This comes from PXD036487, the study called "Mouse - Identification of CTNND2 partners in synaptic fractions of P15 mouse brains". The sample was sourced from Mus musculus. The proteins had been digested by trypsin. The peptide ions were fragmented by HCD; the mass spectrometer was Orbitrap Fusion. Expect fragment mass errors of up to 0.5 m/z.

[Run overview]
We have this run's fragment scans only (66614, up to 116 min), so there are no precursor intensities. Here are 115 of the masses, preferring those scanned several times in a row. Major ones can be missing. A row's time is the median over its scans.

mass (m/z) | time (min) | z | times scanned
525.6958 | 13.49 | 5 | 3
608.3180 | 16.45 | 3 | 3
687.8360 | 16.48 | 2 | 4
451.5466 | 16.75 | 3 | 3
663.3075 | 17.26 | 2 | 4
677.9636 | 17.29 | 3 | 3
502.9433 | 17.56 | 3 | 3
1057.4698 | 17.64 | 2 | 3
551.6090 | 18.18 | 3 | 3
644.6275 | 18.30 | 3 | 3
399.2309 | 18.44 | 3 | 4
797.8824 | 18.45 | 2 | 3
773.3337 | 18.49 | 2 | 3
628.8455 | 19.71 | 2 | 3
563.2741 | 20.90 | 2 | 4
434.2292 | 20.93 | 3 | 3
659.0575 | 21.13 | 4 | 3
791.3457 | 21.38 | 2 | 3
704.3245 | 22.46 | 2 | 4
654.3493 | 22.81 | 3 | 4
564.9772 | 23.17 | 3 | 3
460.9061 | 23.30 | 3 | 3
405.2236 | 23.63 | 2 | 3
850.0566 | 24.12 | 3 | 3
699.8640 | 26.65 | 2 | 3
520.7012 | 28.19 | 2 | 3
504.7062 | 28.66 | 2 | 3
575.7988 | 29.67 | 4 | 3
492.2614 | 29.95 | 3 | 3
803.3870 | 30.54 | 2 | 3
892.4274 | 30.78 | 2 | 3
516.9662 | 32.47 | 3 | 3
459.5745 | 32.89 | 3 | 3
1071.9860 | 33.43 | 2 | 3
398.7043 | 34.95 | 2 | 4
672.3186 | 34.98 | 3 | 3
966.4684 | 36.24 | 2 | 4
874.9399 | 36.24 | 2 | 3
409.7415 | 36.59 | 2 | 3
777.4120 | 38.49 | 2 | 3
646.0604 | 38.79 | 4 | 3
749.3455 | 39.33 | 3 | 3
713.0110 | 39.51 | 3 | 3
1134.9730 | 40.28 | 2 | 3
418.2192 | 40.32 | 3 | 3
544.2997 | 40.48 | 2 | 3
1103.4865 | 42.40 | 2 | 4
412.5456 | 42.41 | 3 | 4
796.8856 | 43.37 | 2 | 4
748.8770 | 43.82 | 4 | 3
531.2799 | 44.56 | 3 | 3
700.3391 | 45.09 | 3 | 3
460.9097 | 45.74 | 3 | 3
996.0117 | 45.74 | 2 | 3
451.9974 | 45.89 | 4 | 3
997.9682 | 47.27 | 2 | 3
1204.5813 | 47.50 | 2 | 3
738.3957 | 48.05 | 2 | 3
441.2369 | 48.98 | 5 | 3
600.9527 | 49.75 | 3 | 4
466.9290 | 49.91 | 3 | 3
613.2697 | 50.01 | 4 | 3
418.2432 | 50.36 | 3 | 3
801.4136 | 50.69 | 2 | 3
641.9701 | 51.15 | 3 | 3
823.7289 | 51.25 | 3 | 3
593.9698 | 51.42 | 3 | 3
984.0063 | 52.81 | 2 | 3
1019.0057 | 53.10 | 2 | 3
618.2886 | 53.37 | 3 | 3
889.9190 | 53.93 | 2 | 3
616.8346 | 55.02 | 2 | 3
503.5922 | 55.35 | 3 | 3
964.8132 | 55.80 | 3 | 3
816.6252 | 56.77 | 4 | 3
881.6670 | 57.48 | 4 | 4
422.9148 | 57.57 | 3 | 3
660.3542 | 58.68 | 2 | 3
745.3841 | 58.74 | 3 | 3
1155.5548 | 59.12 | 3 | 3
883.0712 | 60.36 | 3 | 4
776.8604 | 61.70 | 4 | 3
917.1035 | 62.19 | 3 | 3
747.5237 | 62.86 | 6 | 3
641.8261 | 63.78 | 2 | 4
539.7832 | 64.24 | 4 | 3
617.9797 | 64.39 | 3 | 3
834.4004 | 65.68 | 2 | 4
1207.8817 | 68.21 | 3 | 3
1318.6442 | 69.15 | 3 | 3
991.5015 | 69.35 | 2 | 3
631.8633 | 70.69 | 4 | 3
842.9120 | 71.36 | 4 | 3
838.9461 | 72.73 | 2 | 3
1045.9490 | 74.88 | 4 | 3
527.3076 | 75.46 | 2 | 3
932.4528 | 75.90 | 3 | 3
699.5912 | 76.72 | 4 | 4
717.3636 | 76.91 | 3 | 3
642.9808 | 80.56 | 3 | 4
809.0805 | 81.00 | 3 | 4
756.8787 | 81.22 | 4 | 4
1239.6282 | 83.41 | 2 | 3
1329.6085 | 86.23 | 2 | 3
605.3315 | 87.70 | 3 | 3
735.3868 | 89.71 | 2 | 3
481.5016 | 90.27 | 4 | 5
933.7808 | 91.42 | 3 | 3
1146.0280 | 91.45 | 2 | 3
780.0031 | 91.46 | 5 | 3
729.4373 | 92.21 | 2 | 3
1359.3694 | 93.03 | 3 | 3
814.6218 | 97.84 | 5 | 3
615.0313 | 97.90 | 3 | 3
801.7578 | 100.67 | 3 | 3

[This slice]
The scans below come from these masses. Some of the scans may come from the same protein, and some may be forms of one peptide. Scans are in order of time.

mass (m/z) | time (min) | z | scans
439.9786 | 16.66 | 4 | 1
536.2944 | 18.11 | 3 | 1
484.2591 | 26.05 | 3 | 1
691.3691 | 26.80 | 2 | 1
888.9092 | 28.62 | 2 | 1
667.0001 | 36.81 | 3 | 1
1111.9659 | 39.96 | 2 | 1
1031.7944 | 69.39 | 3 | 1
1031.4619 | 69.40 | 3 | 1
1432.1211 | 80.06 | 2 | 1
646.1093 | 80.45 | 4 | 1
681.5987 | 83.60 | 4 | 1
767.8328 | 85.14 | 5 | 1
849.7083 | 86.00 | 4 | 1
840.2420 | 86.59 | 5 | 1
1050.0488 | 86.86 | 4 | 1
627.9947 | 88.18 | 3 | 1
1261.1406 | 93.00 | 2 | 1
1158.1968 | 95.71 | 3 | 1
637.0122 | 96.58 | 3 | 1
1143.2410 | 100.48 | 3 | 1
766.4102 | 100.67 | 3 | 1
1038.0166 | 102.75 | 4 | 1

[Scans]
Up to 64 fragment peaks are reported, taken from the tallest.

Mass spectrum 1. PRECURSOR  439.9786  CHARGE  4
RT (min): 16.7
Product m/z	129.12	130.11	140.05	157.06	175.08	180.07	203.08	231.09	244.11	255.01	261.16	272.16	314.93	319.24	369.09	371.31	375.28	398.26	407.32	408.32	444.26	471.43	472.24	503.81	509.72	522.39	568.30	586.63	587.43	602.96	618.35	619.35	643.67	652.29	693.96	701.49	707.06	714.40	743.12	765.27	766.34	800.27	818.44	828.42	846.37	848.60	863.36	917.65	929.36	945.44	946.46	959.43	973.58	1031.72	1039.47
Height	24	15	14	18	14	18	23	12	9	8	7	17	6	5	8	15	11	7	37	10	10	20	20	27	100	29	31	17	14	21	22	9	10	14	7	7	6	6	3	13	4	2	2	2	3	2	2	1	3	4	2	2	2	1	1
Matched peaks: 157.06 (y1-H2O), 175.08 (y1), 203.08 (a2), 231.09 (b2), 272.16 (y2), 314.93 (b6^2), 371.31 (y3), 472.24 (y4 or b5), 509.72 (y14^3), 522.39 (b10^2), 568.30 (y5-NH3), 586.63 (b11^2), 643.67 (y11^2 or b12^2), 693.96 (b13^2), 714.40 (y6), 973.58 (y9)
ID: TEPSGRRGSDELTVPR
Confidence: confident
Other candidates: -
Source protein: SRC kinase signaling inhibitor 1 (Srcin1, Q9QWI6)

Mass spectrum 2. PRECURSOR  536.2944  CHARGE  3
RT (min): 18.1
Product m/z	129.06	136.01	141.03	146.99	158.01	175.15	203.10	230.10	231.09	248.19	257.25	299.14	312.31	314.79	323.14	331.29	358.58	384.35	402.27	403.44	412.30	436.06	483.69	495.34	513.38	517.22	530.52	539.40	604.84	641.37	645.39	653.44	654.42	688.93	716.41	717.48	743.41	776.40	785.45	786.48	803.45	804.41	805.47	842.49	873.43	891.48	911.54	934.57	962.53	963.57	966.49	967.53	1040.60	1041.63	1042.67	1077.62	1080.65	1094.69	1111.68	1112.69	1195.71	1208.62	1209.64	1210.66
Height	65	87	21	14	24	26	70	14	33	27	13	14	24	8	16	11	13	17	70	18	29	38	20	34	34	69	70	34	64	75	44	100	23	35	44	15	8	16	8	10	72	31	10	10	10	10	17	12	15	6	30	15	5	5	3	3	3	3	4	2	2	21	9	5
Matched peaks: 129.06 (a1), 136.01 (immonium Y), 158.01 (y1-NH3), 175.15 (y1), 257.25 (b5^2), 299.14 (b3), 323.14 (y8^3 or y5^2), 384.35 (y3-H2O or a4), 402.27 (y3), 403.44 (y3 isotope), 412.30 (b4), 483.69 (y8^2), 495.34 (b5-H2O), 513.38 (b5), 517.22 (y4), 530.52 (precursor-H2O^3), 641.37 (b6), 645.39 (y5), 716.41 (y6), 717.48 (y6 isotope), 785.45 (y7-H2O), 786.48 (b7-H2O or y7-NH3), 803.45 (y7), 873.43 (b8-H2O), 891.48 (b8), 962.53 (b9), 963.57 (b9 isotope), 966.49 (y8), 967.53 (y8 isotope), 1077.62 (y9-NH3), 1094.69 (y9), 1195.71 (y10)
ID: RAALTQYSAKDINR
Confidence: confident
Other candidates: -
Source protein: SRC kinase signaling inhibitor 1 (Srcin1, Q9QWI6)

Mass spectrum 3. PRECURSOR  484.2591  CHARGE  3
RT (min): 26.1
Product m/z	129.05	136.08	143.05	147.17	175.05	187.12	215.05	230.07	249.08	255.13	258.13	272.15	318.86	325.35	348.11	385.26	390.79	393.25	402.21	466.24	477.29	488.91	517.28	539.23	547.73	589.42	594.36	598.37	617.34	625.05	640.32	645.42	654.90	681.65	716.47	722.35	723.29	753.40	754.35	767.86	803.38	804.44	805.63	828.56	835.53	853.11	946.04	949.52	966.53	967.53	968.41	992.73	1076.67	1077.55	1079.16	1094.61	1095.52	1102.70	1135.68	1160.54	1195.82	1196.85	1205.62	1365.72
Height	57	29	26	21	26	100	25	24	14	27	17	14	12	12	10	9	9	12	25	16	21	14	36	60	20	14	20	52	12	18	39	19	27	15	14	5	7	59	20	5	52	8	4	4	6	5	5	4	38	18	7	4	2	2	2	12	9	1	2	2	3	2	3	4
Against scan 2, the neutral mass is about 156.11 Da lighter. Recurring here: scan 2's y1, y3, y4, y5, y6, y7, y8 and y9. Shifted by that mass: that scan's b3 to 143.05 (b2 here).
Matched peaks: 136.08 (immonium Y), 143.05 (b2), 175.05 (y1), 272.15 (y2-NH3), 385.26 (y3-NH3), 393.25 (y7-H2O^2 or y10-H2O^3), 402.21 (y3), 517.28 (y4), 539.23 (y9-H2O^2 or y9-NH3^2), 547.73 (y9^2), 589.42 (y10-H2O^2), 598.37 (y10^2), 645.42 (y5), 654.90 (y11^2), 716.47 (y6), 803.38 (y7), 804.44 (y7 isotope), 949.52 (y8-NH3), 966.53 (y8), 967.53 (y8 isotope), 1094.61 (y9), 1095.52 (y9 isotope)
ID: AALTQYSAKDINR
Confidence: confident
Other candidates: -
Source protein: SRC kinase signaling inhibitor 1 (Srcin1, Q9QWI6)

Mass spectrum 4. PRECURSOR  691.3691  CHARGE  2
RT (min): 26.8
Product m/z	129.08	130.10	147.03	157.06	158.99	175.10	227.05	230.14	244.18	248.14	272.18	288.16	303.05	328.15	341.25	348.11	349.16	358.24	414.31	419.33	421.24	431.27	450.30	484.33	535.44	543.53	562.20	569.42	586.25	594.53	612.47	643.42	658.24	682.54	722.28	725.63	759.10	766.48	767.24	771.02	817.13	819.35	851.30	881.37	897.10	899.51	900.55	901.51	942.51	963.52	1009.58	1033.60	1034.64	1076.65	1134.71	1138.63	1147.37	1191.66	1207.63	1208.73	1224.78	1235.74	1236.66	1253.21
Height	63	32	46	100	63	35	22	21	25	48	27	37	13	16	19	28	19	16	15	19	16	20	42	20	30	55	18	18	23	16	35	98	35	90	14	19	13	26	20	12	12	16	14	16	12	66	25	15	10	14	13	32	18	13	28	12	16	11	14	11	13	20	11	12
Matched peaks: 129.08 (y1-H2O), 147.03 (y1), 158.99 (b2), 230.14 (y2-H2O), 248.14 (y2), 288.16 (b3-H2O), 419.33 (b4), 612.47 (y10^2), 682.54 (precursor-H2O^2), 963.52 (y8), 1033.60 (b9), 1034.64 (b9 isotope), 1076.65 (y9), 1134.71 (b10), 1235.74 (b11), 1236.66 (b11 isotope)
ID: GTFLIRESETTK
Confidence: confident
Other candidates: -
Source protein: Tyrosine-protein kinase Fyn (Fyn, P39688)

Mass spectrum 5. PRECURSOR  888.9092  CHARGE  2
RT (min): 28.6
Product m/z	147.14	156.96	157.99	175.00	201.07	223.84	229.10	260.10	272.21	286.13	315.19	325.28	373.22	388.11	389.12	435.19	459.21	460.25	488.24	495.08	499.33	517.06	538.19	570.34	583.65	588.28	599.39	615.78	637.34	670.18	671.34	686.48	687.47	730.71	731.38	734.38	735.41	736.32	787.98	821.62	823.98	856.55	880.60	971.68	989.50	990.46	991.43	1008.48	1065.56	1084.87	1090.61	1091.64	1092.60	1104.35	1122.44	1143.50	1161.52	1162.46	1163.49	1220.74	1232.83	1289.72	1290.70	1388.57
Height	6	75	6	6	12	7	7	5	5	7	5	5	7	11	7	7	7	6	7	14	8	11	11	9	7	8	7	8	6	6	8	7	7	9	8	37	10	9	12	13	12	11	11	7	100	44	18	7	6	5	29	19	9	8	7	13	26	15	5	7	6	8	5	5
Matched peaks: 147.14 (y1), 201.07 (a2), 229.10 (b2), 286.13 (b3), 373.22 (b4), 435.19 (y5), 488.24 (b5), 538.19 (y6), 588.28 (a7), 637.34 (y7), 670.18 (b8-NH3), 734.38 (y8), 735.41 (y8 isotope), 989.50 (y11), 990.46 (y11 isotope), 1090.61 (y12), 1091.64 (y12 isotope), 1122.44 (b13-H2O), 1143.50 (y13-H2O), 1161.52 (y13), 1162.46 (y13 isotope), 1289.72 (y15), 1290.70 (y15 isotope)
ID: VEGSN(deam)GAATPSAPVCGSGSK
Confidence: confident
Other candidates: -
Source protein: SRC kinase signaling inhibitor 1 (Srcin1, Q9QWI6)

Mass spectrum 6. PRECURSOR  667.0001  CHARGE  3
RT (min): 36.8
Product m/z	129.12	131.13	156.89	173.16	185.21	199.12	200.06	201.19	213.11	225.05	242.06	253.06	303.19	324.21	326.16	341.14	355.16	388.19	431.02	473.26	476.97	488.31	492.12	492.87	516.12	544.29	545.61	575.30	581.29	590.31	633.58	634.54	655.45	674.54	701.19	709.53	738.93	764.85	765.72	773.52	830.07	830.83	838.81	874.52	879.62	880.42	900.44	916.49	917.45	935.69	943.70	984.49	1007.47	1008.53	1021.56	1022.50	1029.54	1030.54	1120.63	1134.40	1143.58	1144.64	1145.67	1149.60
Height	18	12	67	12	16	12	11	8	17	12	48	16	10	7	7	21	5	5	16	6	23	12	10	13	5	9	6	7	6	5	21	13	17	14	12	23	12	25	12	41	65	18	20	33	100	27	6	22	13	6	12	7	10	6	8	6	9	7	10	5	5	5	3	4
Matched peaks: 156.89 (y1-H2O), 225.05 (b2-NH3), 242.06 (b2), 324.21 (b3-NH3), 341.14 (b3), 473.26 (y12^3), 488.31 (y8^2), 516.12 (y13^3), 545.61 (y9^2), 581.29 (y10^2), 709.53 (y12^2), 773.52 (y13^2), 830.07 (y14^2), 879.62 (y15^2), 943.70 (y16^2)
ID: IQVLQQQADDAEERAER
Confidence: confident
Other candidates: -
Source protein: Tropomyosin 3, related sequence 7 (Tpm3-rs7, D3Z2H9)

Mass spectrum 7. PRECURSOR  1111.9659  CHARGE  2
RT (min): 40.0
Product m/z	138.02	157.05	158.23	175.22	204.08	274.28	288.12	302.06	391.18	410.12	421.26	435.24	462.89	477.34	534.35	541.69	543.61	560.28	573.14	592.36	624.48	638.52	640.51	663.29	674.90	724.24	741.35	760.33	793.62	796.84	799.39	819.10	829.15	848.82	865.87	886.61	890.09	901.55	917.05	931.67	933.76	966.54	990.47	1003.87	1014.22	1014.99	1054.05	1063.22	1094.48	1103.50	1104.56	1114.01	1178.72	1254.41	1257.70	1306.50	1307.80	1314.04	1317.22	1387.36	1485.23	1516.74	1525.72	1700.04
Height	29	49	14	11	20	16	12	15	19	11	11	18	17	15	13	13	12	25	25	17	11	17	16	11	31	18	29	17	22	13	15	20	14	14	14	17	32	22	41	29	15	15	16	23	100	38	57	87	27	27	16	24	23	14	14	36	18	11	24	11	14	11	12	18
Matched peaks: no ion series assigned
ID: unknown

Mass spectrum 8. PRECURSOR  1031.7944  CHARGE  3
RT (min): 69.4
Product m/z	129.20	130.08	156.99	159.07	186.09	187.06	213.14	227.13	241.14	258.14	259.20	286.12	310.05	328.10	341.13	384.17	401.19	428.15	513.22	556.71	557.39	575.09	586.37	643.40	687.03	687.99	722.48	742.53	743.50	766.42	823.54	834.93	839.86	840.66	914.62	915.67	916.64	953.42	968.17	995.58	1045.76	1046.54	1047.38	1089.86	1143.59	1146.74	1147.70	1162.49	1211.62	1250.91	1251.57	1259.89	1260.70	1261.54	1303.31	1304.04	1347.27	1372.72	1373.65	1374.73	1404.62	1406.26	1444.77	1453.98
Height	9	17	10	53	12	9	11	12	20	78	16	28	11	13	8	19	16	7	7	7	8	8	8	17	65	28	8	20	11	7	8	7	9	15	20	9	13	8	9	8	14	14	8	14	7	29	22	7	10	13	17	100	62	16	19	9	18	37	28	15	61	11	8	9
Matched peaks: no ion series assigned
ID: no peptide assigned

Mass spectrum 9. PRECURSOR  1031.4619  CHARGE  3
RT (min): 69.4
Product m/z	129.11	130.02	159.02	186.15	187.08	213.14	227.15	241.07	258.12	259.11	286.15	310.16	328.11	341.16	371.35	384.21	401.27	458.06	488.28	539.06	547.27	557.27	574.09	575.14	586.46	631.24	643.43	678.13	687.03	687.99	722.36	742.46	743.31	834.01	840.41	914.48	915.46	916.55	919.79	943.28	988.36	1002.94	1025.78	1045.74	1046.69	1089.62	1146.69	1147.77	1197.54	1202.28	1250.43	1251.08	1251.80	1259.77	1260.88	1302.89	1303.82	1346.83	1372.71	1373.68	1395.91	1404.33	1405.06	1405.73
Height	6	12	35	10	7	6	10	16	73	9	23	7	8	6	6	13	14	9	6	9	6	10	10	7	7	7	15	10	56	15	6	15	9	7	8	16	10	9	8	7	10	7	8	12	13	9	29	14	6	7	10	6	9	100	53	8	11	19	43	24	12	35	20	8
Matched peaks: 129.11 (y1-H2O), 130.02 (y1-NH3), 159.02 (immonium W), 258.12 (a2), 286.15 (b2), 401.27 (b3), 458.06 (y9^2 or b8^2), 488.28 (b4), 547.27 (a5), 557.27 (b5-H2O), 574.09 (y11^2 or b11^2), 586.46 (y5), 631.24 (b12^2), 643.43 (y6), 687.03 (y13^2), 722.36 (y14^2), 742.46 (y7), 743.31 (y7 isotope), 840.41 (y24^3 or y8-NH3), 914.48 (y9), 1025.78 (precursor-H2O^3), 1045.74 (y10), 1089.62 (y21^2), 1146.69 (y11 or y22^2), 1202.28 (y23-H2O^2), 1259.77 (y24^2), 1346.83 (y26^2), 1372.71 (y13), 1373.68 (y13 isotope), 1404.33 (y27^2)
ID: WVDSSPENSGSDWDSAPETMGDVGPLKTK
Confidence: confident
Other candidates: -
Source protein: Uncharacterized protein C6orf47 homolog (D17h6s53e, Q9Z1R4)

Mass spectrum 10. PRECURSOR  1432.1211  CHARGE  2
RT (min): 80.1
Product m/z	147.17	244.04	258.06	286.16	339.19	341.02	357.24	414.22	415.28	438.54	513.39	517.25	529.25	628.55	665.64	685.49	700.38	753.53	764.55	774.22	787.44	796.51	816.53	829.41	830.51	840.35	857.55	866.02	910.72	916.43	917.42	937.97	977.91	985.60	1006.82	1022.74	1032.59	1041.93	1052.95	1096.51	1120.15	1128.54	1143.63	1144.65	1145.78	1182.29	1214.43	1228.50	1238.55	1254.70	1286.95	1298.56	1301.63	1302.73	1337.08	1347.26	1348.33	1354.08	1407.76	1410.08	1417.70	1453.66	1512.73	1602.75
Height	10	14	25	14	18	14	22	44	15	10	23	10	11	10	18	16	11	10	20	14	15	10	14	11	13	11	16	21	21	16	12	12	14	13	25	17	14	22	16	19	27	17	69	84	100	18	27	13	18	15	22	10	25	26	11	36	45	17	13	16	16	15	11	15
Compared with scan 9, the neutral mass is about 229.14 Da lighter. Shared peaks include that scan's b2. Moved by the same mass: that scan's y5 to 357.24 (y3 here), y6 to 414.22 (y4 here), y7 to 513.39 (y5 here), y9 to 685.49 (y7 here), y10 to 816.53 (y8 here).
Matched peaks: 147.17 (y1), 258.06 (a2), 286.16 (b2), 339.19 (y3-H2O), 357.24 (y3), 414.22 (y4), 415.28 (y4 isotope), 513.39 (y5), 685.49 (y7), 816.53 (y8), 1096.51 (y21^2), 1128.54 (b11-H2O), 1143.63 (y11), 1301.63 (y13), 1602.75 (y15)
ID: WVDSSPENSGSDWDSAPETMGDVGPLK
Confidence: confident
Other candidates: -
Source protein: Uncharacterized protein C6orf47 homolog (D17h6s53e, Q9Z1R4)

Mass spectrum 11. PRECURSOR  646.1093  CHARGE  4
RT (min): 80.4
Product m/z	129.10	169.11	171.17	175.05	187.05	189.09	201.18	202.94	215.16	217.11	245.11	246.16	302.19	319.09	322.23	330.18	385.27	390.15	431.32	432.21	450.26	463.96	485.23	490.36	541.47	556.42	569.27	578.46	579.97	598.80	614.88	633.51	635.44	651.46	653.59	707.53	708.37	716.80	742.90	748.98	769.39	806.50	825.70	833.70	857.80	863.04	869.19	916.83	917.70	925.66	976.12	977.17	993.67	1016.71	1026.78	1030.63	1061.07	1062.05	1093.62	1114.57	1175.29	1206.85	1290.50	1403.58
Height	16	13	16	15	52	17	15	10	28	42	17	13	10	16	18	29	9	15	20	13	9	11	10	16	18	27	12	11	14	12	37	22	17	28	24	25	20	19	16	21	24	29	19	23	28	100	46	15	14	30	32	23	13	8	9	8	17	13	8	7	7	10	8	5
Matched peaks: 129.10 (y1-H2O), 189.09 (a2), 217.11 (b2), 302.19 (a3), 330.18 (b3), 431.32 (y3), 579.97 (y16^3), 633.51 (y5), 769.39 (y14^2), 833.70 (y15^2 or b16^2), 869.19 (y16^2), 925.66 (y17^2), 976.12 (y18^2), 1061.07 (y20^2), 1114.57 (b11-NH3)
ID: TDLMAVTLAQSLAHNVGIISDKRK
Confidence: fairly confident
Other candidates: -
Source protein: Disintegrin and metalloproteinase domain-containing protein 22 (Adam22, Q9R1V6)

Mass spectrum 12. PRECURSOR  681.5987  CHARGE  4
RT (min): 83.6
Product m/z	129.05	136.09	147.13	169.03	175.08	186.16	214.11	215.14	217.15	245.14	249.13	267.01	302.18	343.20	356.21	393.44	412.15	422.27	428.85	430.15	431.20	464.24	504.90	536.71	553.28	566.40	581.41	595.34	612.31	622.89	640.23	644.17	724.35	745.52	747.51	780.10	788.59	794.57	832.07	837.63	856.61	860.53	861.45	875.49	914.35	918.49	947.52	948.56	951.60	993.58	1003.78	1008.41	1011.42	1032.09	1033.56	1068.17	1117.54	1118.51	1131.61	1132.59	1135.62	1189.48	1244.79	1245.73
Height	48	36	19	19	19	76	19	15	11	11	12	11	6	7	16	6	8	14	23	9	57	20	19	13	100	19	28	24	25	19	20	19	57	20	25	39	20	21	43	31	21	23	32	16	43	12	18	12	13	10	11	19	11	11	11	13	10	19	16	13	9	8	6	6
Matched peaks: 129.05 (y1-H2O), 136.09 (immonium Y), 147.13 (y1), 186.16 (a2), 214.11 (b2), 343.20 (b3), 393.44 (y6-H2O^2), 422.27 (y3), 553.28 (y4), 566.40 (y9^2), 622.89 (y10^2), 724.35 (b18^3), 794.57 (y19^3), 837.63 (y20^3 or b14-H2O^2), 918.49 (y7), 947.52 (y15^2), 993.58 (b8), 1011.42 (y16^2), 1131.61 (y9), 1132.59 (y9 isotope), 1244.79 (y10), 1245.73 (y10 isotope)
ID: NVEEETKYIELMIVNDHLMFKK
Confidence: confident
Other candidates: -
Source protein: Disintegrin and metalloproteinase domain-containing protein 22 (Adam22, Q9R1V6)

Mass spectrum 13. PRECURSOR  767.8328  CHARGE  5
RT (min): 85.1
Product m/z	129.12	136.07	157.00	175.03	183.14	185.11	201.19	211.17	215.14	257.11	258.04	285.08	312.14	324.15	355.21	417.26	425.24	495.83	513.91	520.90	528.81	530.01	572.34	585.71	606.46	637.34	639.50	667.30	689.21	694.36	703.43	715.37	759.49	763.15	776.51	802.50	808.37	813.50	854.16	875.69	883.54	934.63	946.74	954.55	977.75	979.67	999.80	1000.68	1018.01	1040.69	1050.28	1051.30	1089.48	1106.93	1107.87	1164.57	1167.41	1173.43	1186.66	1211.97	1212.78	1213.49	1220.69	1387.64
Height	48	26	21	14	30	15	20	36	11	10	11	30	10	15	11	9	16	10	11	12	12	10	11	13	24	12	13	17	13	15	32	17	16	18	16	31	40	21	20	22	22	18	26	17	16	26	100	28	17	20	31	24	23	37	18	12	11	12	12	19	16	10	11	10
Matched peaks: 257.11 (b3), 637.34 (b7), 715.37 (y6), 808.37 (y22^3), 883.54 (y8), 954.55 (y9), 999.80 (y18^2), 1050.28 (y19^2), 1089.48 (b21^2), 1106.93 (y20^2), 1186.66 (b23-H2O^2), 1211.97 (y22^2), 1213.49 (b12)
ID: GAKPPSVEDGFQTVPLITPLEVNHLQLAAPEKVIVK
Confidence: fairly confident
Other candidates: -
Source protein: Neuronal vesicle trafficking-associated protein 2 (Nsg2, P47759)

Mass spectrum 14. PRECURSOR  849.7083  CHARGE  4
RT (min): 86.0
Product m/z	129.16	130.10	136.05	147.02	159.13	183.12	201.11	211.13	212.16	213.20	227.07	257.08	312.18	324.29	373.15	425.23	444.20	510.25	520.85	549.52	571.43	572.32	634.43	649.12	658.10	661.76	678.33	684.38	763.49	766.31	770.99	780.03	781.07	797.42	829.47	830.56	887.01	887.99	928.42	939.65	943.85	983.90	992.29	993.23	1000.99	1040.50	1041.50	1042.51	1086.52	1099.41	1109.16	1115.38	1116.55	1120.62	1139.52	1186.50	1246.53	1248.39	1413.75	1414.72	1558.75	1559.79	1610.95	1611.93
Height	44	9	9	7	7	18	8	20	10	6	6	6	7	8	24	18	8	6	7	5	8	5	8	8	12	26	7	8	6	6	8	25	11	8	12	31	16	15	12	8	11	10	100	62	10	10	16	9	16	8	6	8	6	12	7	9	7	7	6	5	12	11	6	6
Against scan 13, this peptide measures about 439.32 Da lighter. Shared peaks include scan 13's b3. Moved by the same mass, divided by the ion's charge: scan 13's y8 to 444.20 (y4 here), y18^2 to 780.03 (y14^2 here), y19^2 to 830.56 (y15^2 here), y20^2 to 887.01 (y16^2 here), y22^2 to 992.29 (y18^2 here).
Matched peaks: 147.02 (y1), 257.08 (b3), 373.15 (y3), 444.20 (y4), 510.25 (a6), 658.10 (b13^2), 661.76 (y18^3), 766.31 (b8), 780.03 (y14^2), 830.56 (y15^2), 887.01 (y16^2), 943.85 (y17^2), 992.29 (y18^2), 1041.50 (y19^2 or y29-H2O^3), 1120.62 (y10), 1413.75 (b14), 1414.72 (b14 isotope), 1558.75 (y14), 1559.79 (y14 isotope)
ID: GAKPPSVEDGFQTVPLITPLEVNHLQLAAPEK
Confidence: fairly confident
Other candidates: -
Source protein: Neuronal vesicle trafficking-associated protein 2 (Nsg2, P47759)

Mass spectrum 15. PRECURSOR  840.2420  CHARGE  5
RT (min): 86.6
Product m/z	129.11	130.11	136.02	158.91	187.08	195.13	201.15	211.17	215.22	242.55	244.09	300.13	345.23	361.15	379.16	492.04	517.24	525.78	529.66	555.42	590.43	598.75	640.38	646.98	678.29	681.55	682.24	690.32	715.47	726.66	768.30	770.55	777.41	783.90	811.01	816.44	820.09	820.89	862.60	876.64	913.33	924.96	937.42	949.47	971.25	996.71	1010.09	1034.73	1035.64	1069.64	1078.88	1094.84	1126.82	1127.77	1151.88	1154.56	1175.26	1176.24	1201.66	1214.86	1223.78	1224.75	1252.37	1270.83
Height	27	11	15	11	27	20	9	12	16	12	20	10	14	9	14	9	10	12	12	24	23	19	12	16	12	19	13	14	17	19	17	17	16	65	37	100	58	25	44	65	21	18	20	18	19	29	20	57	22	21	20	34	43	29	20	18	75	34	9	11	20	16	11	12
Matched peaks: 129.11 (y1-H2O), 211.17 (b2-NH3), 244.09 (y2), 345.23 (y3), 555.42 (y5), 715.47 (b7), 783.90 (y23^3), 816.44 (y24^3), 820.09 (b15^2), 862.60 (b8), 876.64 (b16^2), 913.33 (y9), 924.96 (b17^2), 937.42 (y18^2), 949.47 (b9), 1034.73 (y20^2), 1126.82 (y22^2), 1154.56 (y12), 1175.26 (y23^2), 1223.78 (y24^2)
ID: KVAAETDFSKGLDFEIPPPSPPLNLHELSGPAEGTPLTPK
Confidence: fairly confident
Other candidates: -
Source protein: SRC kinase signaling inhibitor 1 (Srcin1, Q9QWI6)

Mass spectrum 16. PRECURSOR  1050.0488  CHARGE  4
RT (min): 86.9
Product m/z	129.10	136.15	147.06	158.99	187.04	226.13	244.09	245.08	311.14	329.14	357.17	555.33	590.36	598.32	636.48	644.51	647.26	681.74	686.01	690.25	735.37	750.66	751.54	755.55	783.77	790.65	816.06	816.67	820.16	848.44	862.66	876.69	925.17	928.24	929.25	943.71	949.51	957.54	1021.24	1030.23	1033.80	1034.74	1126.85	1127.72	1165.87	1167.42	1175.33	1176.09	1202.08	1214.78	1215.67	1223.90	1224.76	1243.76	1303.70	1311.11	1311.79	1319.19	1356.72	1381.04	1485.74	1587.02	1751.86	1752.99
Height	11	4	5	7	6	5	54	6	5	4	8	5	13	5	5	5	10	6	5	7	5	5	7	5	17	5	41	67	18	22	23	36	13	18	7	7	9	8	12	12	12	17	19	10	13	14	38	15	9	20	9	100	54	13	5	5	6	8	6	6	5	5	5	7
Same neutral mass as scan 15, in a different charge state and at about the same time. Shared peaks include that scan's y2, y5, y20^2, y22^2, y23^2, y23^3, y24^2 and y24^3.
Matched peaks: 129.10 (y1-H2O), 147.06 (y1), 226.13 (y2-H2O), 244.09 (y2), 357.17 (y7^2), 555.33 (y5), 751.54 (y22^3), 755.55 (b14^2), 783.77 (y23^3), 816.06 (y24^3), 820.16 (b15^2), 862.66 (b8), 876.69 (b16^2), 925.17 (b17^2), 949.51 (b9), 1034.74 (y20^2), 1126.85 (y22^2), 1175.33 (y23^2), 1214.78 (y24-H2O^2), 1223.90 (y24^2), 1751.86 (b16)
ID: KVAAETDFSKGLDFEIPPPSPPLNLHELSGPAEGTPLTPK
Confidence: fairly confident
Other candidates: -
Source protein: SRC kinase signaling inhibitor 1 (Srcin1, Q9QWI6)

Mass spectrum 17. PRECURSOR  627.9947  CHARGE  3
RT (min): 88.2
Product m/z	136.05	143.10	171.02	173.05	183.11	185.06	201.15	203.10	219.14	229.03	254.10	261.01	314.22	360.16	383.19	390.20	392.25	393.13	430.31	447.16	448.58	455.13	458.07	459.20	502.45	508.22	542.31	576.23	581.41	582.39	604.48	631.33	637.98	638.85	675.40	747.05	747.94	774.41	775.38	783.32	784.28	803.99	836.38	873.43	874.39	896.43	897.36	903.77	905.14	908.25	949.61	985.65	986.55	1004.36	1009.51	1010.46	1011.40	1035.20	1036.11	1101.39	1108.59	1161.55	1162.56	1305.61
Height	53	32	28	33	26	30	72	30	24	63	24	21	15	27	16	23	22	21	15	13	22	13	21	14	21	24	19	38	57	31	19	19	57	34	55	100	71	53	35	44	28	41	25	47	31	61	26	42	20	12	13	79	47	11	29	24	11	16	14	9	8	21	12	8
Matched peaks: 201.15 (y2-NH3), 383.19 (b4), 392.25 (b7^2), 447.16 (y4), 448.58 (b8^2), 576.23 (y5), 604.48 (b11^2 or y16^3), 675.40 (y6), 774.41 (y7), 783.32 (b7), 784.28 (b7 isotope), 873.43 (y8), 874.39 (y8 isotope), 896.43 (b8), 897.36 (b8 isotope), 1009.51 (b9), 1108.59 (b10)
ID: AHSSVDWLIVVVENDAK
Confidence: confident
Other candidates: -
Source protein: Trafficking protein particle complex subunit 10 (Trappc10, Q3TLI0)

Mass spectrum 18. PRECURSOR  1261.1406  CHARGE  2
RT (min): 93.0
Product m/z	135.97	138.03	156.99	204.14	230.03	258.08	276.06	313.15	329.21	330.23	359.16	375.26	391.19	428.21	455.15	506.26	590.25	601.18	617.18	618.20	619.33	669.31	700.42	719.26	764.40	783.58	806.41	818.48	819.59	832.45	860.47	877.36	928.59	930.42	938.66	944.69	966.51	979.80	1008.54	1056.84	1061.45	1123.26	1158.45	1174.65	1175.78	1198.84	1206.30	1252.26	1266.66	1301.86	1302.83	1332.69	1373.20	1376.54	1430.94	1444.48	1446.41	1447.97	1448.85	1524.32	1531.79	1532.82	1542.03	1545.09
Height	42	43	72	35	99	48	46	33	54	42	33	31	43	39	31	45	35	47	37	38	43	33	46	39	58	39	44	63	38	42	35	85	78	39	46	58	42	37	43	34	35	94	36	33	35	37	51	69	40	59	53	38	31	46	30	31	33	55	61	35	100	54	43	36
Matched peaks: 276.06 (y2), 375.26 (y3), 391.19 (b3), 506.26 (b4), 590.25 (y5), 617.18 (b5-H2O), 719.26 (y6), 764.40 (b6), 832.45 (y7), 877.36 (b7), 1008.54 (y17^2), 1061.45 (y9), 1123.26 (y19^2), 1174.65 (y10), 1252.26 (precursor-H2O^2), 1430.94 (y12), 1531.79 (y13), 1532.82 (y13 isotope)
ID: YLNDEELITQQLNDLEKSVEK
Confidence: confident
Other candidates: -
Source protein: SRC kinase signaling inhibitor 1 (Srcin1, Q9QWI6)

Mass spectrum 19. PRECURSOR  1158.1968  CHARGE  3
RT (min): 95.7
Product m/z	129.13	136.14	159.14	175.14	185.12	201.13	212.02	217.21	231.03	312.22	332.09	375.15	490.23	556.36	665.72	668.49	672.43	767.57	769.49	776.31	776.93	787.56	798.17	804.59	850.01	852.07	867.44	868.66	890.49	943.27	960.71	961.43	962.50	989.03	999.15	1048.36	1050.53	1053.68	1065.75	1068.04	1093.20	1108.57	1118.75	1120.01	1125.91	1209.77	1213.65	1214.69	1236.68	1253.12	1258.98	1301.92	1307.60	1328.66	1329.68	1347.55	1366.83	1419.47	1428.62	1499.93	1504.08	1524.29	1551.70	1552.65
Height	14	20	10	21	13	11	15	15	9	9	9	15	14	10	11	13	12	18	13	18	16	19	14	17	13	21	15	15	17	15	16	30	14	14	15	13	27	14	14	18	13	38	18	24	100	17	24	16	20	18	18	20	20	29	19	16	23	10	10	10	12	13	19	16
Matched peaks: 136.14 (immonium Y), 175.14 (y1), 201.13 (b2), 490.23 (b9^2), 672.43 (y6), 787.56 (y7), 852.07 (b15^2), 890.49 (y8), 961.43 (y9), 1050.53 (b10), 1108.57 (y10), 1118.75 (b20^2), 1213.65 (b11), 1214.69 (b11 isotope), 1236.68 (y11), 1307.60 (y12), 1328.66 (b12), 1329.68 (b12 isotope), 1551.70 (y14), 1552.65 (y14 isotope)
ID: SIAEQAHELAYDPNYMSPFAQFACDNGLNVR isolated at M+1
Confidence: confident
Other candidates: -
Source protein: Protein phosphatase PTC7 homolog (Pptc7, Q6NVE9)

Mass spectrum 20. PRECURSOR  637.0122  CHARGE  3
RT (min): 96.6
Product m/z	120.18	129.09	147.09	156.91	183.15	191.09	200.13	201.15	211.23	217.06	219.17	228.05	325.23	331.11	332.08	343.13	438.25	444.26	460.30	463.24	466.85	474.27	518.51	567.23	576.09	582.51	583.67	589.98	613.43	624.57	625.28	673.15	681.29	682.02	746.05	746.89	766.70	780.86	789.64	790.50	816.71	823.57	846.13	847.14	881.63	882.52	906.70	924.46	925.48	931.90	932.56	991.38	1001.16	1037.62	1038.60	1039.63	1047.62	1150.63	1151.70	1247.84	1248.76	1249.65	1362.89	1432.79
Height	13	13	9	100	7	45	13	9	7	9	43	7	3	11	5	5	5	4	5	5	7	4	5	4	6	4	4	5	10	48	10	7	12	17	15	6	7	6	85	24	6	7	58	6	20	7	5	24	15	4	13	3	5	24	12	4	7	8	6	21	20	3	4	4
Matched peaks: 120.18 (immonium F), 129.09 (y1-H2O), 147.09 (y1), 191.09 (a2), 219.17 (b2), 576.09 (y9^2), 624.57 (y10^2), 681.29 (y11^2), 746.05 (y12^2), 789.64 (y13^2), 816.71 (b14^2), 823.57 (y6), 846.13 (y14^2), 881.63 (y15^2), 924.46 (y7), 925.48 (y7 isotope), 1037.62 (y8), 1038.60 (y8 isotope), 1150.63 (y9), 1151.70 (y9 isotope), 1247.84 (y10), 1248.76 (y10 isotope)
ID: FAISENPLITLREFMK
Confidence: confident
Other candidates: -
Source protein: Disintegrin and metalloproteinase domain-containing protein 22 (Adam22, Q9R1V6)

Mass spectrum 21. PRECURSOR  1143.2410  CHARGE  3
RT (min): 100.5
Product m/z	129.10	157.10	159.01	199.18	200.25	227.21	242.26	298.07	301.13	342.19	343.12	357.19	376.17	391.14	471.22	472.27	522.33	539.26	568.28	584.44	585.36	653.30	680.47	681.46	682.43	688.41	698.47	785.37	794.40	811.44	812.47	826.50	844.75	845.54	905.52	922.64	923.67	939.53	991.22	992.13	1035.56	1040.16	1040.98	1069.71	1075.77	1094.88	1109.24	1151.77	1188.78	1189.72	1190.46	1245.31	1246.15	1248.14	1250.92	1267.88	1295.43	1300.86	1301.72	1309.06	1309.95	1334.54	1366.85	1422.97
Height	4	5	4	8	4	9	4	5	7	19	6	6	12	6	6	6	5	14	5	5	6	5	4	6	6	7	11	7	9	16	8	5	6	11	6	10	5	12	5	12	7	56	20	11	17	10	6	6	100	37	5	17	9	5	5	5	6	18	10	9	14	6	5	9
Matched peaks: 199.18 (a2), 227.21 (b2), 342.19 (b3), 376.17 (y3), 539.26 (y4), 584.44 (b5), 680.47 (b6-H2O), 698.47 (b6), 785.37 (y6), 794.40 (b7-NH3), 811.44 (b7), 812.47 (b7 isotope), 939.53 (b8), 1035.56 (b9-NH3), 1040.16 (y18^2), 1075.77 (y19^2), 1188.78 (y21^2), 1245.31 (y22^2), 1309.06 (y23^2), 1334.54 (y11), 1422.97 (y25^2)
ID: LLDLENIQIPEAPPPVPKEPSSYDFVYHYG
Confidence: confident
Other candidates: -
Source protein: Engulfment and cell motility protein 2 (Elmo2, Q8BHL5)

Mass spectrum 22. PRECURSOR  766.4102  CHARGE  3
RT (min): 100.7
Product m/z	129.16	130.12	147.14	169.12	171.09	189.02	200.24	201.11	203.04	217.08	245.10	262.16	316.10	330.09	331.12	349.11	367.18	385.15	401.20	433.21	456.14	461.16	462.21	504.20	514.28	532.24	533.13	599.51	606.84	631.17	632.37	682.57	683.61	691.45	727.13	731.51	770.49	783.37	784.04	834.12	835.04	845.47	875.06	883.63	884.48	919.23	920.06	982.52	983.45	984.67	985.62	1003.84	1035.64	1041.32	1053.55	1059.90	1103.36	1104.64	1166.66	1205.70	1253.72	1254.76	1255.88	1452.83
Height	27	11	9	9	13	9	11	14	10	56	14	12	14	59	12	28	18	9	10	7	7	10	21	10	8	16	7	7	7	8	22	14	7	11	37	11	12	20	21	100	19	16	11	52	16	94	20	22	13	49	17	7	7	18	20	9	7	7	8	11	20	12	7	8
Relative to scan 11, the neutral mass is about 284.20 Da lighter. Shared peaks include scan 11's b2 and b3. Shifted by that mass, divided by the ion's charge: scan 11's y3 to 147.14 (y1 here), y5 to 349.11 (y3 here), y17^2 to 783.37 (y15^2 here), y18^2 to 834.12 (y16^2 here), y20^2 to 919.23 (y18^2 here).
Matched peaks: 129.16 (y1-H2O), 147.14 (y1), 189.02 (a2), 217.08 (b2), 245.10 (y2-NH3), 262.16 (y2), 330.09 (b3), 349.11 (y3), 433.21 (a4), 461.16 (b4), 462.21 (y4), 504.20 (a5), 514.28 (b5-H2O), 532.24 (b5), 533.13 (b5 isotope), 631.17 (b6), 632.37 (y6), 682.57 (y13-H2O^2), 691.45 (y13^2), 727.13 (y14^2 or b14^2), 731.51 (y7), 783.37 (y15^2), 784.04 (b15^2), 834.12 (y16^2), 845.47 (y8 or b8), 883.63 (y17^2), 919.23 (y18^2), 982.52 (y9), 983.45 (y9 isotope), 984.67 (y19^2), 1035.64 (y10-H2O), 1041.32 (y20^2), 1053.55 (y10), 1166.66 (y11), 1253.72 (y12), 1254.76 (y12 isotope)
ID: TDLMAVTLAQSLAHNVGIISDK
Confidence: confident
Other candidates: -
Source protein: Disintegrin and metalloproteinase domain-containing protein 22 (Adam22, Q9R1V6)

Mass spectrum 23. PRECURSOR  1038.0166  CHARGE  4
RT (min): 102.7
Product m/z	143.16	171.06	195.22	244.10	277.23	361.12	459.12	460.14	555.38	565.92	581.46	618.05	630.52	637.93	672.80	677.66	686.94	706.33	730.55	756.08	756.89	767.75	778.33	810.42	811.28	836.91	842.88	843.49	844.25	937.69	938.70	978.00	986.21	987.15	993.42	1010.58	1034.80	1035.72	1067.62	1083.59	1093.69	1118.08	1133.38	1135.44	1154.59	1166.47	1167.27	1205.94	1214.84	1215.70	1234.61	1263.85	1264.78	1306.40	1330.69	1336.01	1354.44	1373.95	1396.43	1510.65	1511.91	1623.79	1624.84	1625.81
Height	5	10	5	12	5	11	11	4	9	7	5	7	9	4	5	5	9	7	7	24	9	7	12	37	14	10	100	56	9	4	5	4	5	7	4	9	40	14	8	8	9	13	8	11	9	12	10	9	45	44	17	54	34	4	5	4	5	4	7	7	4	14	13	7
Compared with scan 16, the neutral mass is about 48.13 Da lighter. Shared peaks include scan 16's y2, y5 and y20^2.
Matched peaks: 143.16 (a2), 171.06 (b2), 244.10 (y2), 555.38 (y5), 618.05 (b12^2), 706.33 (a7), 756.08 (b14^2), 778.33 (y22^3), 810.42 (y23^3 or y24-H3PO4^3), 836.91 (y24-H2O^3), 842.88 (y24^3), 937.69 (y18^2), 986.21 (y19^2), 1010.58 (y10), 1034.80 (y20^2), 1067.62 (y11), 1118.08 (y21^2), 1154.59 (y12), 1214.84 (y24-H3PO4^2 or y23^2), 1234.61 (b12), 1263.85 (y24^2), 1336.01 (y26-H3PO4^2), 1510.65 (b14), 1623.79 (b15), 1624.84 (b15 isotope)
ID: VAAETDFSKGLDFEIPPPS(ph)PPLNLHELSGPAEGTPLTPK
Confidence: confident
Other candidates: -
Source protein: SRC kinase signaling inhibitor 1 (Srcin1, Q9QWI6)

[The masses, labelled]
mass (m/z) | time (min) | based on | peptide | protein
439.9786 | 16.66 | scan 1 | TEPSGRRGSDELTVPR | Srcin1
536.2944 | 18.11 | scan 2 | RAALTQYSAKDINR | Srcin1
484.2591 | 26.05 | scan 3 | AALTQYSAKDINR | Srcin1
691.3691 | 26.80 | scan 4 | GTFLIRESETTK | Fyn
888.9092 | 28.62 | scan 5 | VEGSN(deam)GAATPSAPVCGSGSK | Srcin1
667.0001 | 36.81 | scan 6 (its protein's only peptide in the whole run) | IQVLQQQADDAEERAER | Tpm3-rs7 (rests on one peptide)
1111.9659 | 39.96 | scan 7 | unlabelled | -
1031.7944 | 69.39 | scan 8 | unlabelled | -
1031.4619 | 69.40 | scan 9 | WVDSSPENSGSDWDSAPETMGDVGPLKTK | D17h6s53e
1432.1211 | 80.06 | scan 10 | WVDSSPENSGSDWDSAPETMGDVGPLK | D17h6s53e
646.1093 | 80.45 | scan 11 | TDLMAVTLAQSLAHNVGIISDKRK | Adam22
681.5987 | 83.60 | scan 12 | NVEEETKYIELMIVNDHLMFKK | Adam22
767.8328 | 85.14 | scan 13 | GAKPPSVEDGFQTVPLITPLEVNHLQLAAPEKVIVK | Nsg2
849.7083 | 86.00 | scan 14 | GAKPPSVEDGFQTVPLITPLEVNHLQLAAPEK | Nsg2
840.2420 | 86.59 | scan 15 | KVAAETDFSKGLDFEIPPPSPPLNLHELSGPAEGTPLTPK | Srcin1
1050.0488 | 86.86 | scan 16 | KVAAETDFSKGLDFEIPPPSPPLNLHELSGPAEGTPLTPK | Srcin1
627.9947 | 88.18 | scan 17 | AHSSVDWLIVVVENDAK | Trappc10
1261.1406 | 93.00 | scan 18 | YLNDEELITQQLNDLEKSVEK | Srcin1
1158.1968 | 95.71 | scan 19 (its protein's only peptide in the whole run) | SIAEQAHELAYDPNYMSPFAQFACDNGLNVR isolated at M+1 | Pptc7 (rests on one peptide)
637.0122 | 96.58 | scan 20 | FAISENPLITLREFMK | Adam22
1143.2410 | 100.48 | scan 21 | LLDLENIQIPEAPPPVPKEPSSYDFVYHYG | Elmo2
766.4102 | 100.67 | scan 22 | TDLMAVTLAQSLAHNVGIISDK | Adam22
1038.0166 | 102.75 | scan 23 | VAAETDFSKGLDFEIPPPS(ph)PPLNLHELSGPAEGTPLTPK | Srcin1

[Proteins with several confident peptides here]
- Scans 1, 2, 3, 5, 15, 16, 18 and 23: 7 peptides of SRC kinase signaling inhibitor 1 (Srcin1, Q9QWI6). These scans cover residues 667-686, 789-809, 914-953, 986-999 and 1046-1061 of its 1250 residues.
- Scans 9 and 10: 2 peptides of Uncharacterized protein C6orf47 homolog (D17h6s53e, Q9Z1R4). These scans cover residues 31-59 of its 293 residues.
- Scans 11, 12, 20 and 22: 4 peptides of Disintegrin and metalloproteinase domain-containing protein 22 (Adam22, Q9R1V6). These scans cover residues 231-252, 297-312 and 361-384 of its 904 residues.
- Scans 13 and 14: 2 peptides of Neuronal vesicle trafficking-associated protein 2 (Nsg2, P47759). These scans cover residues 12-47 of its 171 residues.